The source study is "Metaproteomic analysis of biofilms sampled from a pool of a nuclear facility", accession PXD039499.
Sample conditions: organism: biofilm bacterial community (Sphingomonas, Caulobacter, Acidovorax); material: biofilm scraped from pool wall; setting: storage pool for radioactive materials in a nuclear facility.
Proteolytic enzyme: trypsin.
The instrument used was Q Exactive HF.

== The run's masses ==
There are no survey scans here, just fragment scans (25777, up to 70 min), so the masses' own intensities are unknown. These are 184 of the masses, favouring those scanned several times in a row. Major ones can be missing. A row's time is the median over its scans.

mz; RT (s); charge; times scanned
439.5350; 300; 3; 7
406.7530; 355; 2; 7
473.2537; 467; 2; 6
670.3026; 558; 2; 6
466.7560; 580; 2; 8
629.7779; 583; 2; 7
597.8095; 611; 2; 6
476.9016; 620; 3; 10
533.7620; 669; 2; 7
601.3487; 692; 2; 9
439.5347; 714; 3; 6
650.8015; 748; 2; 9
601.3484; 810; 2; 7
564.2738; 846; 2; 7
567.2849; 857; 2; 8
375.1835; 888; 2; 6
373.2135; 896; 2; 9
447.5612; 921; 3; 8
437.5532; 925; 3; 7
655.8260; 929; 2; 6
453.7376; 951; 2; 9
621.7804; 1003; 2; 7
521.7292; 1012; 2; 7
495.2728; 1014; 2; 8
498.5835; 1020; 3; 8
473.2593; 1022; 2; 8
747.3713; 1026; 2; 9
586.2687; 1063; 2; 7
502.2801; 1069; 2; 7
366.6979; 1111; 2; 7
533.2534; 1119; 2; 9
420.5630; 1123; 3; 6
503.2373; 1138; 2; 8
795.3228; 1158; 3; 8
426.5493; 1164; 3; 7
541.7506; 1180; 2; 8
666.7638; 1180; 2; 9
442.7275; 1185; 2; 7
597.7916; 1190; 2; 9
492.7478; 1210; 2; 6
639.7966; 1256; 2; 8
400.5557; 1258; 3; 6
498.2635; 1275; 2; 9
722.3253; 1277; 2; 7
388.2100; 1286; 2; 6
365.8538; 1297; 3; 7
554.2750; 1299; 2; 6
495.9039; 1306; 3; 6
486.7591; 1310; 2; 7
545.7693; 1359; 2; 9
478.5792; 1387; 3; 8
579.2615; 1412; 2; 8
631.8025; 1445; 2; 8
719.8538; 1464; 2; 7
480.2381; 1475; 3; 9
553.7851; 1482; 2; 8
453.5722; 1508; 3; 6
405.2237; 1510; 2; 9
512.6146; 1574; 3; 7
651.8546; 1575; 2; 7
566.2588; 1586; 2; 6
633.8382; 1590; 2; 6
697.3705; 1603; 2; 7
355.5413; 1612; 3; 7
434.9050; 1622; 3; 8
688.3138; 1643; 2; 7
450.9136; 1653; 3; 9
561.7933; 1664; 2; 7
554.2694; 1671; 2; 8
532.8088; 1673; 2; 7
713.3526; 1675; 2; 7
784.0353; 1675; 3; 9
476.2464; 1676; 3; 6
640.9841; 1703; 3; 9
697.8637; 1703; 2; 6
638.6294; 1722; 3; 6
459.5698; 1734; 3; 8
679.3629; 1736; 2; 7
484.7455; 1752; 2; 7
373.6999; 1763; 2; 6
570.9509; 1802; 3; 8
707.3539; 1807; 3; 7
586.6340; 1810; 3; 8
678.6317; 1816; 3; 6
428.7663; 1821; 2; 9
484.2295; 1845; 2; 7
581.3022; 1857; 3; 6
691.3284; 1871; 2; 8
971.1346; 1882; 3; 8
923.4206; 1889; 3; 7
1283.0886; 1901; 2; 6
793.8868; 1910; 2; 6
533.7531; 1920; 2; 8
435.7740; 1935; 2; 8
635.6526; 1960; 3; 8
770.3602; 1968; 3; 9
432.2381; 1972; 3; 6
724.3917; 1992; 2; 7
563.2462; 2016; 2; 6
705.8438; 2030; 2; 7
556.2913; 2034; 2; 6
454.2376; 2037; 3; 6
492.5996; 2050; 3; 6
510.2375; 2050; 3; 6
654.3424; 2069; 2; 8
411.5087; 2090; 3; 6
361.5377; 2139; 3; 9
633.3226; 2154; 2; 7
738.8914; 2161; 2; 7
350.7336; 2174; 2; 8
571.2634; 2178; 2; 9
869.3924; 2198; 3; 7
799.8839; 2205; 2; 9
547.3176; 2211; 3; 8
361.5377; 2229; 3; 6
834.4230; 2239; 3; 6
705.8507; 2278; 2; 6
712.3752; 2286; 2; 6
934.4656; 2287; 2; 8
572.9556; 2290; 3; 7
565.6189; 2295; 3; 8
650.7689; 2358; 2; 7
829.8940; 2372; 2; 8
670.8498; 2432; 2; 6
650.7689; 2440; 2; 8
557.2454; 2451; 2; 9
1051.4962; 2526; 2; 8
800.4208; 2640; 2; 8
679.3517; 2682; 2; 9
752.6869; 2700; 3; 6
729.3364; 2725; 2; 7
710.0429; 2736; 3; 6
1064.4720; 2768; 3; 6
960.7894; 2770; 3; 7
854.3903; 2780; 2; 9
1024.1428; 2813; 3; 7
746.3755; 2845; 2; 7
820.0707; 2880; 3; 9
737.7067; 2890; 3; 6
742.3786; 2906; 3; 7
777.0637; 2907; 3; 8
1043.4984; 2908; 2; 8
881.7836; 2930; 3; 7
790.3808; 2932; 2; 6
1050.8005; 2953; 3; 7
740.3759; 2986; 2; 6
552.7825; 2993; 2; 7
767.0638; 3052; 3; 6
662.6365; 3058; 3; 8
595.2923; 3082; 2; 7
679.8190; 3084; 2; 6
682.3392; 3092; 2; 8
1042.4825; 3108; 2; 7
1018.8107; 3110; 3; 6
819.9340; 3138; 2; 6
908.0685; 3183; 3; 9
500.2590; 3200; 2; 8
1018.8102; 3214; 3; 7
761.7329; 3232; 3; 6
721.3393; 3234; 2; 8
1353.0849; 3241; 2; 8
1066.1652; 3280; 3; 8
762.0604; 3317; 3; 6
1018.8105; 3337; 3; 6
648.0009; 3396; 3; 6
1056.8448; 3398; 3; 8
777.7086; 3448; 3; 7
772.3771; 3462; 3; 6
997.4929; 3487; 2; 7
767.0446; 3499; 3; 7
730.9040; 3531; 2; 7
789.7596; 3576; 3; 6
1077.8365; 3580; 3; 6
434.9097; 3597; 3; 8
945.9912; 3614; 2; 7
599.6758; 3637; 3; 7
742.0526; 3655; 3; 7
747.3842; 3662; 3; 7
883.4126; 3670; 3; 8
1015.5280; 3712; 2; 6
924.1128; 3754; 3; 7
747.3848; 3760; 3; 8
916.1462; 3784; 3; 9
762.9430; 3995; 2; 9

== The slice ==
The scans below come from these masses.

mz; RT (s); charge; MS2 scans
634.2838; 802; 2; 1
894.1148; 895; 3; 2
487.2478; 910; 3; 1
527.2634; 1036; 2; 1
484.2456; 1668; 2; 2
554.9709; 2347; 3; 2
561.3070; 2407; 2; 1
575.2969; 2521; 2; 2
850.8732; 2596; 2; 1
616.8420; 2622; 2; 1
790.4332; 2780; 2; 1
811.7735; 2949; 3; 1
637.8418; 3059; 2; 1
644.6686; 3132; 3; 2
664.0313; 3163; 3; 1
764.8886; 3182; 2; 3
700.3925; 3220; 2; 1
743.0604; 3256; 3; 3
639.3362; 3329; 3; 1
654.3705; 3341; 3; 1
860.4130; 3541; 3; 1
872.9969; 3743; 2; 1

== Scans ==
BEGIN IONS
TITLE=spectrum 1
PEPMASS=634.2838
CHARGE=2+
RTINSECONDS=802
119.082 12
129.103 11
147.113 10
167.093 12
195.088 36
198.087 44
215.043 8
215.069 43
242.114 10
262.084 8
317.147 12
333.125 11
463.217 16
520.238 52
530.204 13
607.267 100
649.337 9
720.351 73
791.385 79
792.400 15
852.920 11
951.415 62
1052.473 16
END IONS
Peak identities: 129.103 = y1-H2O+; 147.113 = y1+; 198.087 = b3-H2O+; 262.084 = int TC[Carbamidomethyl]; 317.147 = b4+; 333.125 = int ATC[Carbamidomethyl]; 463.217 = y4+; 520.238 = y5+; 530.204 = b6-H2O+; 607.267 = y6+; 720.351 = y7+; 791.385 = y8+; 951.415 = y9+; 1052.473 = y10+
Call: GSATC[Carbamidomethyl]ALSGSNDK
ID confidence: 0.99

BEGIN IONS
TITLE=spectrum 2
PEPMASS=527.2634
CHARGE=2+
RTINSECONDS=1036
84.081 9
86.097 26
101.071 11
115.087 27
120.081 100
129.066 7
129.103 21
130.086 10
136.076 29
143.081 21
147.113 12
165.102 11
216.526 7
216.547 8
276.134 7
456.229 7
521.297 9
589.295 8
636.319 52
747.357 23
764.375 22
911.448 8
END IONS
Peak identities: 84.081 = imm(K-NH3); 101.071 = imm(Q); 115.087 = a2+; 120.081 = imm(F); 129.103 = y1-H2O+; 130.086 = y1-NH3+; 143.081 = b2+; 147.113 = y1+; 276.134 = int FQ; 456.229 = y8++; 521.297 = y5+; 636.319 = y6+; 747.357 = y7-NH3+; 764.375 = y7+; 911.448 = y8+
Call: AAFQDSSTVK
ID confidence: 0.99

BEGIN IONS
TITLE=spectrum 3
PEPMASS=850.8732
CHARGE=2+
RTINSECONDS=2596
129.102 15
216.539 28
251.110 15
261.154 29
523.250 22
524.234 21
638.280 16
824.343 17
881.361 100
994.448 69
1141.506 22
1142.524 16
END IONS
Peak identities: 129.102 = y1-H2O+; 261.154 = y2+; 523.250 = y4+; 638.280 = y5+; 824.343 = y7+; 881.361 = y8+; 994.448 = y9+; 1141.506 = y10+
Call: ATNGDTFLGGEDFDNK
ID confidence: 0.90

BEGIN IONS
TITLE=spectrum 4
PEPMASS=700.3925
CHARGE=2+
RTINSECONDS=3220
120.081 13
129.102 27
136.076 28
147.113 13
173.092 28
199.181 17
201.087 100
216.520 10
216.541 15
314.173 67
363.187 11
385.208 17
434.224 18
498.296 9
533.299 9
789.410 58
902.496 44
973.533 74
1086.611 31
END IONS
Peak identities: 129.102 = y1-H2O+; 147.113 = y1+; 173.092 = a2+; 201.087 = b2+; 314.173 = b3+; 363.187 = y3+; 434.224 = y4+; 498.296 = b5+; 533.299 = y5+; 789.410 = y8+; 902.496 = y9+; 973.533 = y10+; 1086.611 = y11+
Call: AELIAIANAVASEK
ID confidence: 0.99

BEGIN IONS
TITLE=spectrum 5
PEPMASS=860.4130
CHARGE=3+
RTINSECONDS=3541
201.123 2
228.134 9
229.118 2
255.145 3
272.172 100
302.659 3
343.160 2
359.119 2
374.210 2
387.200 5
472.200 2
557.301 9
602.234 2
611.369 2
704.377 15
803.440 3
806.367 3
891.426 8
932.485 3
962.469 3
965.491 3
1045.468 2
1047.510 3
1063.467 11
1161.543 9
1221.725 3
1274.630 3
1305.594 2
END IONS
Peak identities: 201.123 = int DI-CO; 228.134 = b2+; 229.118 = int DI; 255.145 = y2-NH3+; 272.172 = y2+; 343.160 = int LND; 359.119 = int NDE; 387.200 = y3+; 472.200 = int ELND; 557.301 = y5+; 704.377 = y6+; 803.440 = y7+; 806.367 = b8+; 932.485 = y8+; 1045.468 = b11-H2O+; 1047.510 = y9+; 1063.467 = b11+; 1161.543 = y10+; 1274.630 = y11+; 1305.594 = b13+
Call: VQSFAGTDAADIELNDEVFGLDPR
ID confidence: 0.99

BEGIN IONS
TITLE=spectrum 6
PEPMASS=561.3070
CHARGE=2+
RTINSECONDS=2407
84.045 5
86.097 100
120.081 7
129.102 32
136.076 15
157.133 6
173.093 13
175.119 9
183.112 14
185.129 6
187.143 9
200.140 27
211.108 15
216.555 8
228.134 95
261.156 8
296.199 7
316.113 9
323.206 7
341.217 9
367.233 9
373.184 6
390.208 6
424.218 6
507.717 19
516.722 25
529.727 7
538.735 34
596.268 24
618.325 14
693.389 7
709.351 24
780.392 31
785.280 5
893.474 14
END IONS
Peak identities: 86.097 = imm(L/I); 129.102 = y1-H2O+; 136.076 = imm(Y); 157.133 = int IA-CO; 185.129 = int IA; 200.140 = a2+; 211.108 = b2-NH3+; 228.134 = b2+; 261.156 = y2+; 323.206 = b3-H2O+; 341.217 = b3+; 424.218 = y3+; 596.268 = y5+; 709.351 = y6+; 780.392 = y7+; 893.474 = y8+
Call: INIAIGDYNK with an M+1 precursor
ID confidence: 0.99

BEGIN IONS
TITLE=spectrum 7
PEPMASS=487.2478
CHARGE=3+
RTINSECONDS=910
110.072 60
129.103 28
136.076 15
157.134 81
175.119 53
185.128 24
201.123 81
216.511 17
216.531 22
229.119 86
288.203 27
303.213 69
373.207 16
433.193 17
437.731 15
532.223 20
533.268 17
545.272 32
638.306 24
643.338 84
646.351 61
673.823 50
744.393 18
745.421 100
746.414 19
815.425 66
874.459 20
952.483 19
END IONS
Peak identities: 110.072 = imm(H); 157.134 = a2+; 175.119 = y1+; 185.128 = b2+; 288.203 = y2+; 545.272 = y9++; 638.306 = y11++; 643.338 = y5+; 673.823 = y12++; 744.393 = y6+; 815.425 = y7+; 952.483 = y8+
Call: LAADHHATPEELR
ID confidence: 0.99

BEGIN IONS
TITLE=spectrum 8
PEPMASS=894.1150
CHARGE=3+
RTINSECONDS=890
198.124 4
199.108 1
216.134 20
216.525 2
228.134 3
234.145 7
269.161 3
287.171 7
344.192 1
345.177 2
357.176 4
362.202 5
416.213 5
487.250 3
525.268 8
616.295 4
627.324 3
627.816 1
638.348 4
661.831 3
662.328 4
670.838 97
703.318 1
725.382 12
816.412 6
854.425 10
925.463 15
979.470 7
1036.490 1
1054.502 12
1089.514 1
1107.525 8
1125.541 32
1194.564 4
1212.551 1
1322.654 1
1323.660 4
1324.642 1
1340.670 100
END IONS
Peak identities: -
Call: not identified

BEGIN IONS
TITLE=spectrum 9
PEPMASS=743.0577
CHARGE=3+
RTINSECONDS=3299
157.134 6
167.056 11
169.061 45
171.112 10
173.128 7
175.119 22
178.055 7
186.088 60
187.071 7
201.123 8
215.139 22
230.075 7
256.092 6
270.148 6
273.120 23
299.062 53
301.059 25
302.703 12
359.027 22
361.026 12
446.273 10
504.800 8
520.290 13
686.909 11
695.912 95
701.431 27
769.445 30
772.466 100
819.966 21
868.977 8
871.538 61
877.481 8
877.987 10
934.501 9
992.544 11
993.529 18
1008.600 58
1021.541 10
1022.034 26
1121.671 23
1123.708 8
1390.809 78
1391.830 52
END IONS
Peak identities: 169.061 = b2-NH3+; 171.112 = int VA; 173.128 = int VT-CO; 175.119 = y1+; 186.088 = b2+; 201.123 = int VT; 230.075 = int ND; 256.092 = b3-NH3+; 273.120 = b3+; 446.273 = y4+; 504.800 = y10++; 520.290 = int PTALH; 686.909 = y14-H2O++; 695.912 = y14++; 701.431 = y7+; 769.445 = y15++; 772.466 = y8+; 819.966 = y16++; 868.977 = y17-NH3++; 871.538 = y9+; 877.481 = y17++; 877.987 = y17++ isotope; 934.501 = y18++; 1008.600 = y10+; 1021.541 = y20++; 1121.671 = y11+; 1390.809 = y14+
Call: GQSSNDTFPTALHVAAALAVTR
ID confidence: 0.45
Other candidates: GQSSNDTFPTALHVAAAIAVTR, 0.45

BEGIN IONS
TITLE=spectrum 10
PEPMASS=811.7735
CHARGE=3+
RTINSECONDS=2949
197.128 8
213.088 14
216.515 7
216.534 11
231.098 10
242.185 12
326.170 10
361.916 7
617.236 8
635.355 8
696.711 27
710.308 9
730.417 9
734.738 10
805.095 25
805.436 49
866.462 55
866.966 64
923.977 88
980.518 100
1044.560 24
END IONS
Peak identities: 213.088 = b2-H2O+; 231.098 = b2+; 242.185 = int LK; 326.170 = b3-H2O+; 696.711 = y19+++; 805.095 = parent-H2O+++; 805.436 = parent-NH3+++; 866.462 = y16++; 866.966 = y16++ isotope; 923.977 = y17++; 980.518 = y18++; 1044.560 = y19++
Call: ETLKLDGSESFTIQNVAGLRPR with an M+2 precursor
ID confidence: 0.60
Other candidates: another sequence or form, 0.40

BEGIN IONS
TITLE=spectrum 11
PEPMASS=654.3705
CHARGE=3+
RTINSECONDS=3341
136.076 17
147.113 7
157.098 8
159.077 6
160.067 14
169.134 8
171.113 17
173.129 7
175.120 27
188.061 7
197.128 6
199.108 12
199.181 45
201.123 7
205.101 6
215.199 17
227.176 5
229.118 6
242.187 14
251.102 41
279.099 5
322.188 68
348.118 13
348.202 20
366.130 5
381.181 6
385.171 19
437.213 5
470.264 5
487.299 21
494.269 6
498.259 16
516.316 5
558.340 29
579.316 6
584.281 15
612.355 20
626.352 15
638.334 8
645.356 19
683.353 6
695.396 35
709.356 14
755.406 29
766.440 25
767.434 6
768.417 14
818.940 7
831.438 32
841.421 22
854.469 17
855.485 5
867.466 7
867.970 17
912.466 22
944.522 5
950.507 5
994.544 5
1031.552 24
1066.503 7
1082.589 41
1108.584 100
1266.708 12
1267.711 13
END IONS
Peak identities: 175.120 = y1+; 322.188 = int IAH; 348.202 = y7++; 437.213 = int DIAH; 487.299 = y5+; 558.340 = y6+; 695.396 = y7+; 755.406 = b7+; 766.440 = y8+; 854.469 = b8+; 994.544 = y10+; 1082.589 = b10+; 1266.708 = b12+; 1267.711 = b12+ isotope
Call: LRDIAGEVLDIAHAGLAAR
ID confidence: 0.99

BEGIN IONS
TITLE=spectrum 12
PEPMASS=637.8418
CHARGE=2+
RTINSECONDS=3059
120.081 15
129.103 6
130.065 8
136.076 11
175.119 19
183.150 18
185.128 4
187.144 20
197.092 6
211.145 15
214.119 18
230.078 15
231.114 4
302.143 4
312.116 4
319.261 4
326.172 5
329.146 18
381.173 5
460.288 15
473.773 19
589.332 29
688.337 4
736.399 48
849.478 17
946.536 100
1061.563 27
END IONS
Peak identities: 120.081 = imm(F); 175.119 = y1+; 183.150 = int PL-CO; 185.128 = int AL; 197.092 = b2-NH3+; 211.145 = int PL; 214.119 = b2+; 230.078 = int ND; 312.116 = b3-NH3+; 326.172 = int DPL; 329.146 = b3+; 460.288 = y4+; 473.773 = y8++; 589.332 = y5+; 736.399 = y6+; 849.478 = y7+; 946.536 = y8+; 1061.563 = y9+
Call: VNDPLFETALR
ID confidence: 0.99

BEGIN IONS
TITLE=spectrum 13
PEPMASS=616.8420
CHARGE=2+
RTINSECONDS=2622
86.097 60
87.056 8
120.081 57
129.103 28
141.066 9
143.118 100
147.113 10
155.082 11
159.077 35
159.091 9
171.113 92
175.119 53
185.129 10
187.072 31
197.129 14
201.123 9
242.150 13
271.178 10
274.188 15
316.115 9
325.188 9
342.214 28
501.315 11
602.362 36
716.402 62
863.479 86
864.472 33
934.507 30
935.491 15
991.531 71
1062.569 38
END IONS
Peak identities: 86.097 = imm(L/I); 87.056 = imm(N); 120.081 = imm(F); 143.118 = a2+; 171.113 = b2+; 175.119 = y1+; 185.129 = int LA; 242.150 = b3+; 274.188 = y2+; 501.315 = y4+; 602.362 = y5+; 716.402 = y6+; 863.479 = y7+; 934.507 = y8+; 991.531 = y9+; 1062.569 = y10+
Call: GLAGAFNTNIVR
ID confidence: 0.99

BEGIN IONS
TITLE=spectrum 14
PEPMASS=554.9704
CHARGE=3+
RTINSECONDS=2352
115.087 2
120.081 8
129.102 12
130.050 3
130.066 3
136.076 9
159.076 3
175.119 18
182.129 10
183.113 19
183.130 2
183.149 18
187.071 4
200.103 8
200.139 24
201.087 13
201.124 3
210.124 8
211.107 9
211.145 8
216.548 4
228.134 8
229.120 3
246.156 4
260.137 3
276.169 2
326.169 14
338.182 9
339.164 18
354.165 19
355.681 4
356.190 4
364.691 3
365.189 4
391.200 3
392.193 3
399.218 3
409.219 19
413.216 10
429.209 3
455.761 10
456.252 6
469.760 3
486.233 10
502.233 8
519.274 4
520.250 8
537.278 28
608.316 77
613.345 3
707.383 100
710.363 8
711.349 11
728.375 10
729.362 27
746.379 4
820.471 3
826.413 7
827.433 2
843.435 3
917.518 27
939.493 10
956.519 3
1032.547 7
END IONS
Peak identities: 120.081 = imm(F); 136.076 = imm(Y); 175.119 = y1+; 183.149 = int PI-CO; 200.103 = int AQ; 200.139 = a2+; 210.124 = b2-H2O+; 211.107 = b2-NH3+; 211.145 = int PI; 228.134 = b2+; 246.156 = y2+; 276.169 = int FK; 326.169 = int DPI; 338.182 = b3-H2O+; 339.164 = b3-NH3+; 356.190 = b3+; 364.691 = b6-H2O++; 391.200 = int FKD; 392.193 = y3-NH3+; 409.219 = y3+; 413.216 = b7-H2O++; 469.760 = b8-H2O++; 486.233 = b4-NH3+; 520.250 = y4-NH3+; 537.278 = y4+; 608.316 = y5+; 613.345 = b5-H2O+; 707.383 = y6+; 728.375 = b6-H2O+; 729.362 = b6-NH3+; 746.379 = b6+; 820.471 = y7+; 826.413 = b7-NH3+; 843.435 = b7+; 917.518 = y8+; 939.493 = b8-NH3+; 956.519 = b8+; 1032.547 = y9+
Call: QVQFKDPIVAQYAR
ID confidence: 0.99

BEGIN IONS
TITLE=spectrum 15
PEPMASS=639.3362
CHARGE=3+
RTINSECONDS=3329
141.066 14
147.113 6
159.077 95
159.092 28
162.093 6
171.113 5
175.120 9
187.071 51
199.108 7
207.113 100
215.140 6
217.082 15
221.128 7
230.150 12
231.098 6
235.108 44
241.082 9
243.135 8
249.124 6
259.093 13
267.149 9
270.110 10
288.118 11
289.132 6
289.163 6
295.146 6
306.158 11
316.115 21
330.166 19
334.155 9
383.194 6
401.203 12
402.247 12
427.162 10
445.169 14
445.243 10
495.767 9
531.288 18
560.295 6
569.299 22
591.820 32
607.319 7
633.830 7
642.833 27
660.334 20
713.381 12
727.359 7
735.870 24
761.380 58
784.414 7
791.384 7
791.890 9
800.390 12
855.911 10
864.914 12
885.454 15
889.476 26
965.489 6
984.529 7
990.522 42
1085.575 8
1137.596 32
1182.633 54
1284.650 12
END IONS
Peak identities: 147.113 = y1+; 207.113 = a2+; 235.108 = b2+; 591.820 = y11++; 607.319 = int PTVTAH; 713.381 = y6+; 784.414 = y7+; 885.454 = y8+; 984.529 = y9+; 1085.575 = y10+; 1182.633 = y11+
Call: SFASDLIPTVTAHLNMAK
ID confidence: 0.90
Probable second peptide in the scan: DAEEWFFTKTEELNR [z=3] - 175.120 = y1+; 187.071 = b2+; 289.163 = y2+; 316.115 = b3+; 402.247 = y3+; 531.288 = y4+; 660.334 = y5+; 761.380 = y6+; 889.476 = y7+; 990.522 = y8+; 1137.596 = y9+

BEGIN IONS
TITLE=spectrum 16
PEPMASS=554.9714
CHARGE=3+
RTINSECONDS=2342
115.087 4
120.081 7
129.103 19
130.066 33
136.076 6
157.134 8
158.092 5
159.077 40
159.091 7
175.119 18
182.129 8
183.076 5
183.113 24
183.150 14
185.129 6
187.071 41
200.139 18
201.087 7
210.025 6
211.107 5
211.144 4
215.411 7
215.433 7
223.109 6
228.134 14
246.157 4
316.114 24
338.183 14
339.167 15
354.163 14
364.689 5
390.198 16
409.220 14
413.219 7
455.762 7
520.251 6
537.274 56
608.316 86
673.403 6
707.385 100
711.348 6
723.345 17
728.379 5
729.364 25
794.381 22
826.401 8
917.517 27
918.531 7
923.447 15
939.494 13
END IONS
The same precursor as scan 14 and at about the same time. Shared peaks include that scan's b2+, y1+, y2+, y3+, y4+, y5+, y6+ and y8+.
Peak identities: 120.081 = imm(F); 136.076 = imm(Y); 158.092 = y1-NH3+; 175.119 = y1+; 183.150 = int PI-CO; 200.139 = a2+; 211.107 = b2-NH3+; 211.144 = int PI; 228.134 = b2+; 246.157 = y2+; 338.183 = b3-H2O+; 339.167 = b3-NH3+; 364.689 = b6-H2O++; 409.220 = y3+; 413.219 = b7-H2O++; 520.251 = y4-NH3+; 537.274 = y4+; 608.316 = y5+; 707.385 = y6+; 728.379 = b6-H2O+; 729.364 = b6-NH3+; 917.517 = y8+; 939.494 = b8-NH3+
Call: QVQFKDPIVAQYAR
ID confidence: 0.99

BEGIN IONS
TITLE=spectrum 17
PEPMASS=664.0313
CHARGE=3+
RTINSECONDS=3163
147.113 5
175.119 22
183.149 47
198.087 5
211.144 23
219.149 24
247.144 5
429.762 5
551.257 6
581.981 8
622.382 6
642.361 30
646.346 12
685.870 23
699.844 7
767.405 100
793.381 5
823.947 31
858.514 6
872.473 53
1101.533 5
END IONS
Peak identities: 175.119 = y1+; 183.149 = int PL-CO; 211.144 = int PL; 219.149 = a2+; 247.144 = b2+; 429.762 = y7++; 581.981 = y15+++; 642.361 = y11++; 685.870 = y12++; 767.405 = y13++; 823.947 = y14++; 858.514 = y7+; 872.473 = y15++
Call: VFPLYSPNVDSIEVVRR
ID confidence: 0.90

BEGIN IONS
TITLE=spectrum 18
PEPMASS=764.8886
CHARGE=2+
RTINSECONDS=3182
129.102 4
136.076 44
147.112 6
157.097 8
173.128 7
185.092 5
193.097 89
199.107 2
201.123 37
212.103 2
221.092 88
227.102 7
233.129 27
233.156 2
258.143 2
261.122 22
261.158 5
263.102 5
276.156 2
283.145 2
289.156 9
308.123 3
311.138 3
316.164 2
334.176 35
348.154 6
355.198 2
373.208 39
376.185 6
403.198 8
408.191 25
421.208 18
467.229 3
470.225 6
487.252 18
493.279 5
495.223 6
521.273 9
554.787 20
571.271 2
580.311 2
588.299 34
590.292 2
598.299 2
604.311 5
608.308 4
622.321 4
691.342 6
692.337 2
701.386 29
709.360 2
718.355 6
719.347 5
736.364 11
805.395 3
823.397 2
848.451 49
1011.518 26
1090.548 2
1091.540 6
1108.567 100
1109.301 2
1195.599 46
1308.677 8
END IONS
Peak identities: 129.102 = y1-H2O+; 136.076 = imm(Y); 147.112 = y1+; 157.097 = int SP-CO; 173.128 = int LS-CO; 185.092 = int SP; 193.097 = a2+; 199.107 = int PE-CO; 201.123 = int LS; 212.103 = int NP; 221.092 = b2+; 227.102 = int PE; 233.129 = int PY-CO; 258.143 = y2-H2O+; 261.122 = int PY; 261.158 = int FI; 276.156 = y2+; 283.145 = int YF-CO; 311.138 = int YF; 316.164 = b3-H2O+; 334.176 = b3+; 348.154 = int SPY; 355.198 = y3-H2O+; 373.208 = y3+; 403.198 = b4-H2O+; 408.191 = int PYF; 421.208 = b4+; 470.225 = y4-NH3+; 487.252 = y4+; 495.223 = int SPYF; 521.273 = int PYFI; 554.787 = y9++; 571.271 = y5-NH3+; 588.299 = y5+; 598.299 = y10++; 622.321 = int PYFIT; 701.386 = y6+; 736.364 = int PYFITN; 848.451 = y7+; 1011.518 = y8+; 1090.548 = y9-H2O+; 1091.540 = y9-NH3+; 1108.567 = y9+; 1195.599 = y10+; 1308.677 = y11+
Call: GYLSPYFITNPEK
ID confidence: 0.99

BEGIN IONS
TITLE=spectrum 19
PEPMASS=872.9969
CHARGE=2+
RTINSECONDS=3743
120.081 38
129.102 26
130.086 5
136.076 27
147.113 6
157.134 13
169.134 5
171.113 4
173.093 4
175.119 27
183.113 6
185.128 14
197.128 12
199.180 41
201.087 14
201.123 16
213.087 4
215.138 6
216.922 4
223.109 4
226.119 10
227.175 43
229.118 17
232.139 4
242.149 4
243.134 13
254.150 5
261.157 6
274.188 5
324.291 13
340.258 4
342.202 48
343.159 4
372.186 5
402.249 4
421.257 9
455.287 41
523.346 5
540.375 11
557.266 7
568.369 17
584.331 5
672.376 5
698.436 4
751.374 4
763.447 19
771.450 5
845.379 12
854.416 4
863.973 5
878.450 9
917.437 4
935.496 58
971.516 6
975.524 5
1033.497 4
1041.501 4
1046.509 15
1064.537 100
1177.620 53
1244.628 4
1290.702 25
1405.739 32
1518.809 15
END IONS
Peak identities: 120.081 = imm(F); 175.119 = y1+; 197.128 = int TL-H2O; 199.180 = a2+; 201.123 = int LD-CO; 215.138 = int TL; 227.175 = b2+; 229.118 = int LD; 243.134 = int IE; 274.188 = y2+; 340.258 = b3+; 342.202 = int LLD; 421.257 = y3+; 455.287 = b4+; 540.375 = a5+; 568.369 = b5+; 763.447 = y6+; 935.496 = y8+; 1064.537 = y9+; 1177.620 = y10+; 1290.702 = y11+; 1405.739 = y12+; 1518.809 = y13+
Call: LLLDLIEGDQTLFVR
ID confidence: 0.99

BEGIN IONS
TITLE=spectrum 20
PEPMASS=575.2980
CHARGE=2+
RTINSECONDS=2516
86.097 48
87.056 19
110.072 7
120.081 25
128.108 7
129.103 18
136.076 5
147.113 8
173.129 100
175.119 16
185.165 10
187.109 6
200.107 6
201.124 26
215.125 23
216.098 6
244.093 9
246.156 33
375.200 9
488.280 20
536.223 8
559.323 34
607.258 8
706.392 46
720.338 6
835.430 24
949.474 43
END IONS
Peak identities: 86.097 = imm(L/I); 87.056 = imm(N); 120.081 = imm(F); 173.129 = a2+; 175.119 = y1+; 201.124 = b2+; 216.098 = int NE-CO; 244.093 = int NE; 246.156 = y2+; 375.200 = y3+; 488.280 = y4+; 559.323 = y5+; 706.392 = y6+; 835.430 = y7+; 949.474 = y8+
Call: SLNEFALEAR
ID confidence: 0.99

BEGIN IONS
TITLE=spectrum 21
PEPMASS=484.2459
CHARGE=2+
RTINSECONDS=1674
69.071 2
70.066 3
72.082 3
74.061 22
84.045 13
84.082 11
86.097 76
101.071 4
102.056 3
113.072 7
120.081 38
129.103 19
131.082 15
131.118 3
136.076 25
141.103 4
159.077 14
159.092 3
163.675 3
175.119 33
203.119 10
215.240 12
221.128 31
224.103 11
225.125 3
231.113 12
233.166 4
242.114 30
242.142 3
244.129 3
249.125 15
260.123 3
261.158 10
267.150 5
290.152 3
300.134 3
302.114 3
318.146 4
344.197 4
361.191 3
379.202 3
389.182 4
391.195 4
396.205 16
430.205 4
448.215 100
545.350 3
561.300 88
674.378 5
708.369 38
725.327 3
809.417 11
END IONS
Peak identities: 74.061 = imm(T); 86.097 = imm(L/I); 120.081 = imm(F); 131.082 = a2+; 159.077 = b2+; 175.119 = y1+; 221.128 = int TF-CO; 231.113 = int TF-H2O; 233.166 = int FL-CO; 242.114 = b3-H2O+; 249.125 = int TF; 260.123 = b3+; 261.158 = int FL; 389.182 = b4-H2O+; 391.195 = y3+; 396.205 = y7-H2O++; 430.205 = y4-H2O+; 448.215 = y4+; 561.300 = y5+; 708.369 = y6+; 809.417 = y7+
Call: ASTFLGTDR
ID confidence: 0.99

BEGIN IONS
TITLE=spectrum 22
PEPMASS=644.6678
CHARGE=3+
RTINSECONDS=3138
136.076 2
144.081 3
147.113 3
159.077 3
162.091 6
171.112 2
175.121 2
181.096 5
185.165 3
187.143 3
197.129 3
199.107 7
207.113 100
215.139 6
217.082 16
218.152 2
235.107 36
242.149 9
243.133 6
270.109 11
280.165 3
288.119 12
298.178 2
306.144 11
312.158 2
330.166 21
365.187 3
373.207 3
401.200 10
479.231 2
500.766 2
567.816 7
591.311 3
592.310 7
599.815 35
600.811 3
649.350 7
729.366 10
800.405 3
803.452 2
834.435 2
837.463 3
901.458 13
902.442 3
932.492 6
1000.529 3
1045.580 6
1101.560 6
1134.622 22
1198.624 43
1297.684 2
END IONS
Relative to scan 15, this peptide measures about 15.99 Da heavier. The peaks in common include that scan's b2+ and y1+. Moved by the same mass: that scan's y6+ to 729.366, y7+ to 800.405, y8+ to 901.458, y9+ to 1000.529, y10+ to 1101.560.
Peak identities: 147.113 = y1+; 159.077 = int AS; 171.112 = int PT-CO; 181.096 = int PT-H2O; 199.107 = int PT; 207.113 = a2+; 218.152 = y2+; 235.107 = b2+; 280.165 = int PTV-H2O; 298.178 = int PTV; 306.144 = b3+; 365.187 = y3+; 373.207 = int TVTA; 479.231 = y4+; 500.766 = y9++; 567.816 = y11-CH4SO++; 591.311 = y11-NH3++; 592.310 = y5+; 599.815 = y11++; 729.366 = y6+; 800.405 = y7+; 837.463 = y8-CH4SO+; 901.458 = y8+; 1000.529 = y9+; 1101.560 = y10+; 1134.622 = y11-CH4SO+; 1198.624 = y11+
Call: SFASDLIPTVTAHLNM[Oxidation]AK
ID confidence: 0.99

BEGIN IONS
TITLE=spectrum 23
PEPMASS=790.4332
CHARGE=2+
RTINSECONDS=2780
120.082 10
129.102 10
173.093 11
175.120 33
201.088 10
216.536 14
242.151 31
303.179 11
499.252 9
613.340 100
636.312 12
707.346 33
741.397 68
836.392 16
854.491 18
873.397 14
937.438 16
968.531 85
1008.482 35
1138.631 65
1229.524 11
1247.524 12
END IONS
Peak identities: 173.093 = a2+; 175.120 = y1+; 201.088 = b2+; 242.151 = int LQ; 499.252 = b5+; 613.340 = y6+; 741.397 = y8+; 854.491 = y9+; 968.531 = y10+; 1138.631 = y12+
Call: AELQGINLGAPGGNLR
ID confidence: 0.99
Probable second peptide in the scan: AYMTSHSIPDGSIATEAFGEQR [z=3] - 303.179 = y2+; 636.312 = y5+; 707.346 = y6+; 836.392 = y7+; 937.438 = y8+; 1008.482 = y9+

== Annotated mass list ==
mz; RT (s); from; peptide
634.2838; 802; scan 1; GSATC[Carbamidomethyl]ALSGSNDK
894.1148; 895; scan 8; unknown
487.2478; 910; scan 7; LAADHHATPEELR
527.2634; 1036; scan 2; AAFQDSSTVK
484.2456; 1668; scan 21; ASTFLGTDR
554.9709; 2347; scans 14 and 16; QVQFKDPIVAQYAR
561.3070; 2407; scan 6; INIAIGDYNK with an M+1 precursor
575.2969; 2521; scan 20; SLNEFALEAR
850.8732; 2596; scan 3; ATNGDTFLGGEDFDNK
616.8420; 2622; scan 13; GLAGAFNTNIVR
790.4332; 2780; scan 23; AELQGINLGAPGGNLR
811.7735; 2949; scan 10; ETLKLDGSESFTIQNVAGLRPR with an M+2 precursor (uncertain)
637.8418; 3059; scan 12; VNDPLFETALR
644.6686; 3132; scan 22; SFASDLIPTVTAHLNM[Oxidation]AK
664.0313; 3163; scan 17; VFPLYSPNVDSIEVVRR
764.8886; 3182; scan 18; GYLSPYFITNPEK
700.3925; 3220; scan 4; AELIAIANAVASEK
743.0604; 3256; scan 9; GQSSNDTFPTALHVAAALAVTR (I or L uncertain)
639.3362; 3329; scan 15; SFASDLIPTVTAHLNMAK
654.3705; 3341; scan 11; LRDIAGEVLDIAHAGLAAR
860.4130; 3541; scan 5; VQSFAGTDAADIELNDEVFGLDPR
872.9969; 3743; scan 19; LLLDLIEGDQTLFVR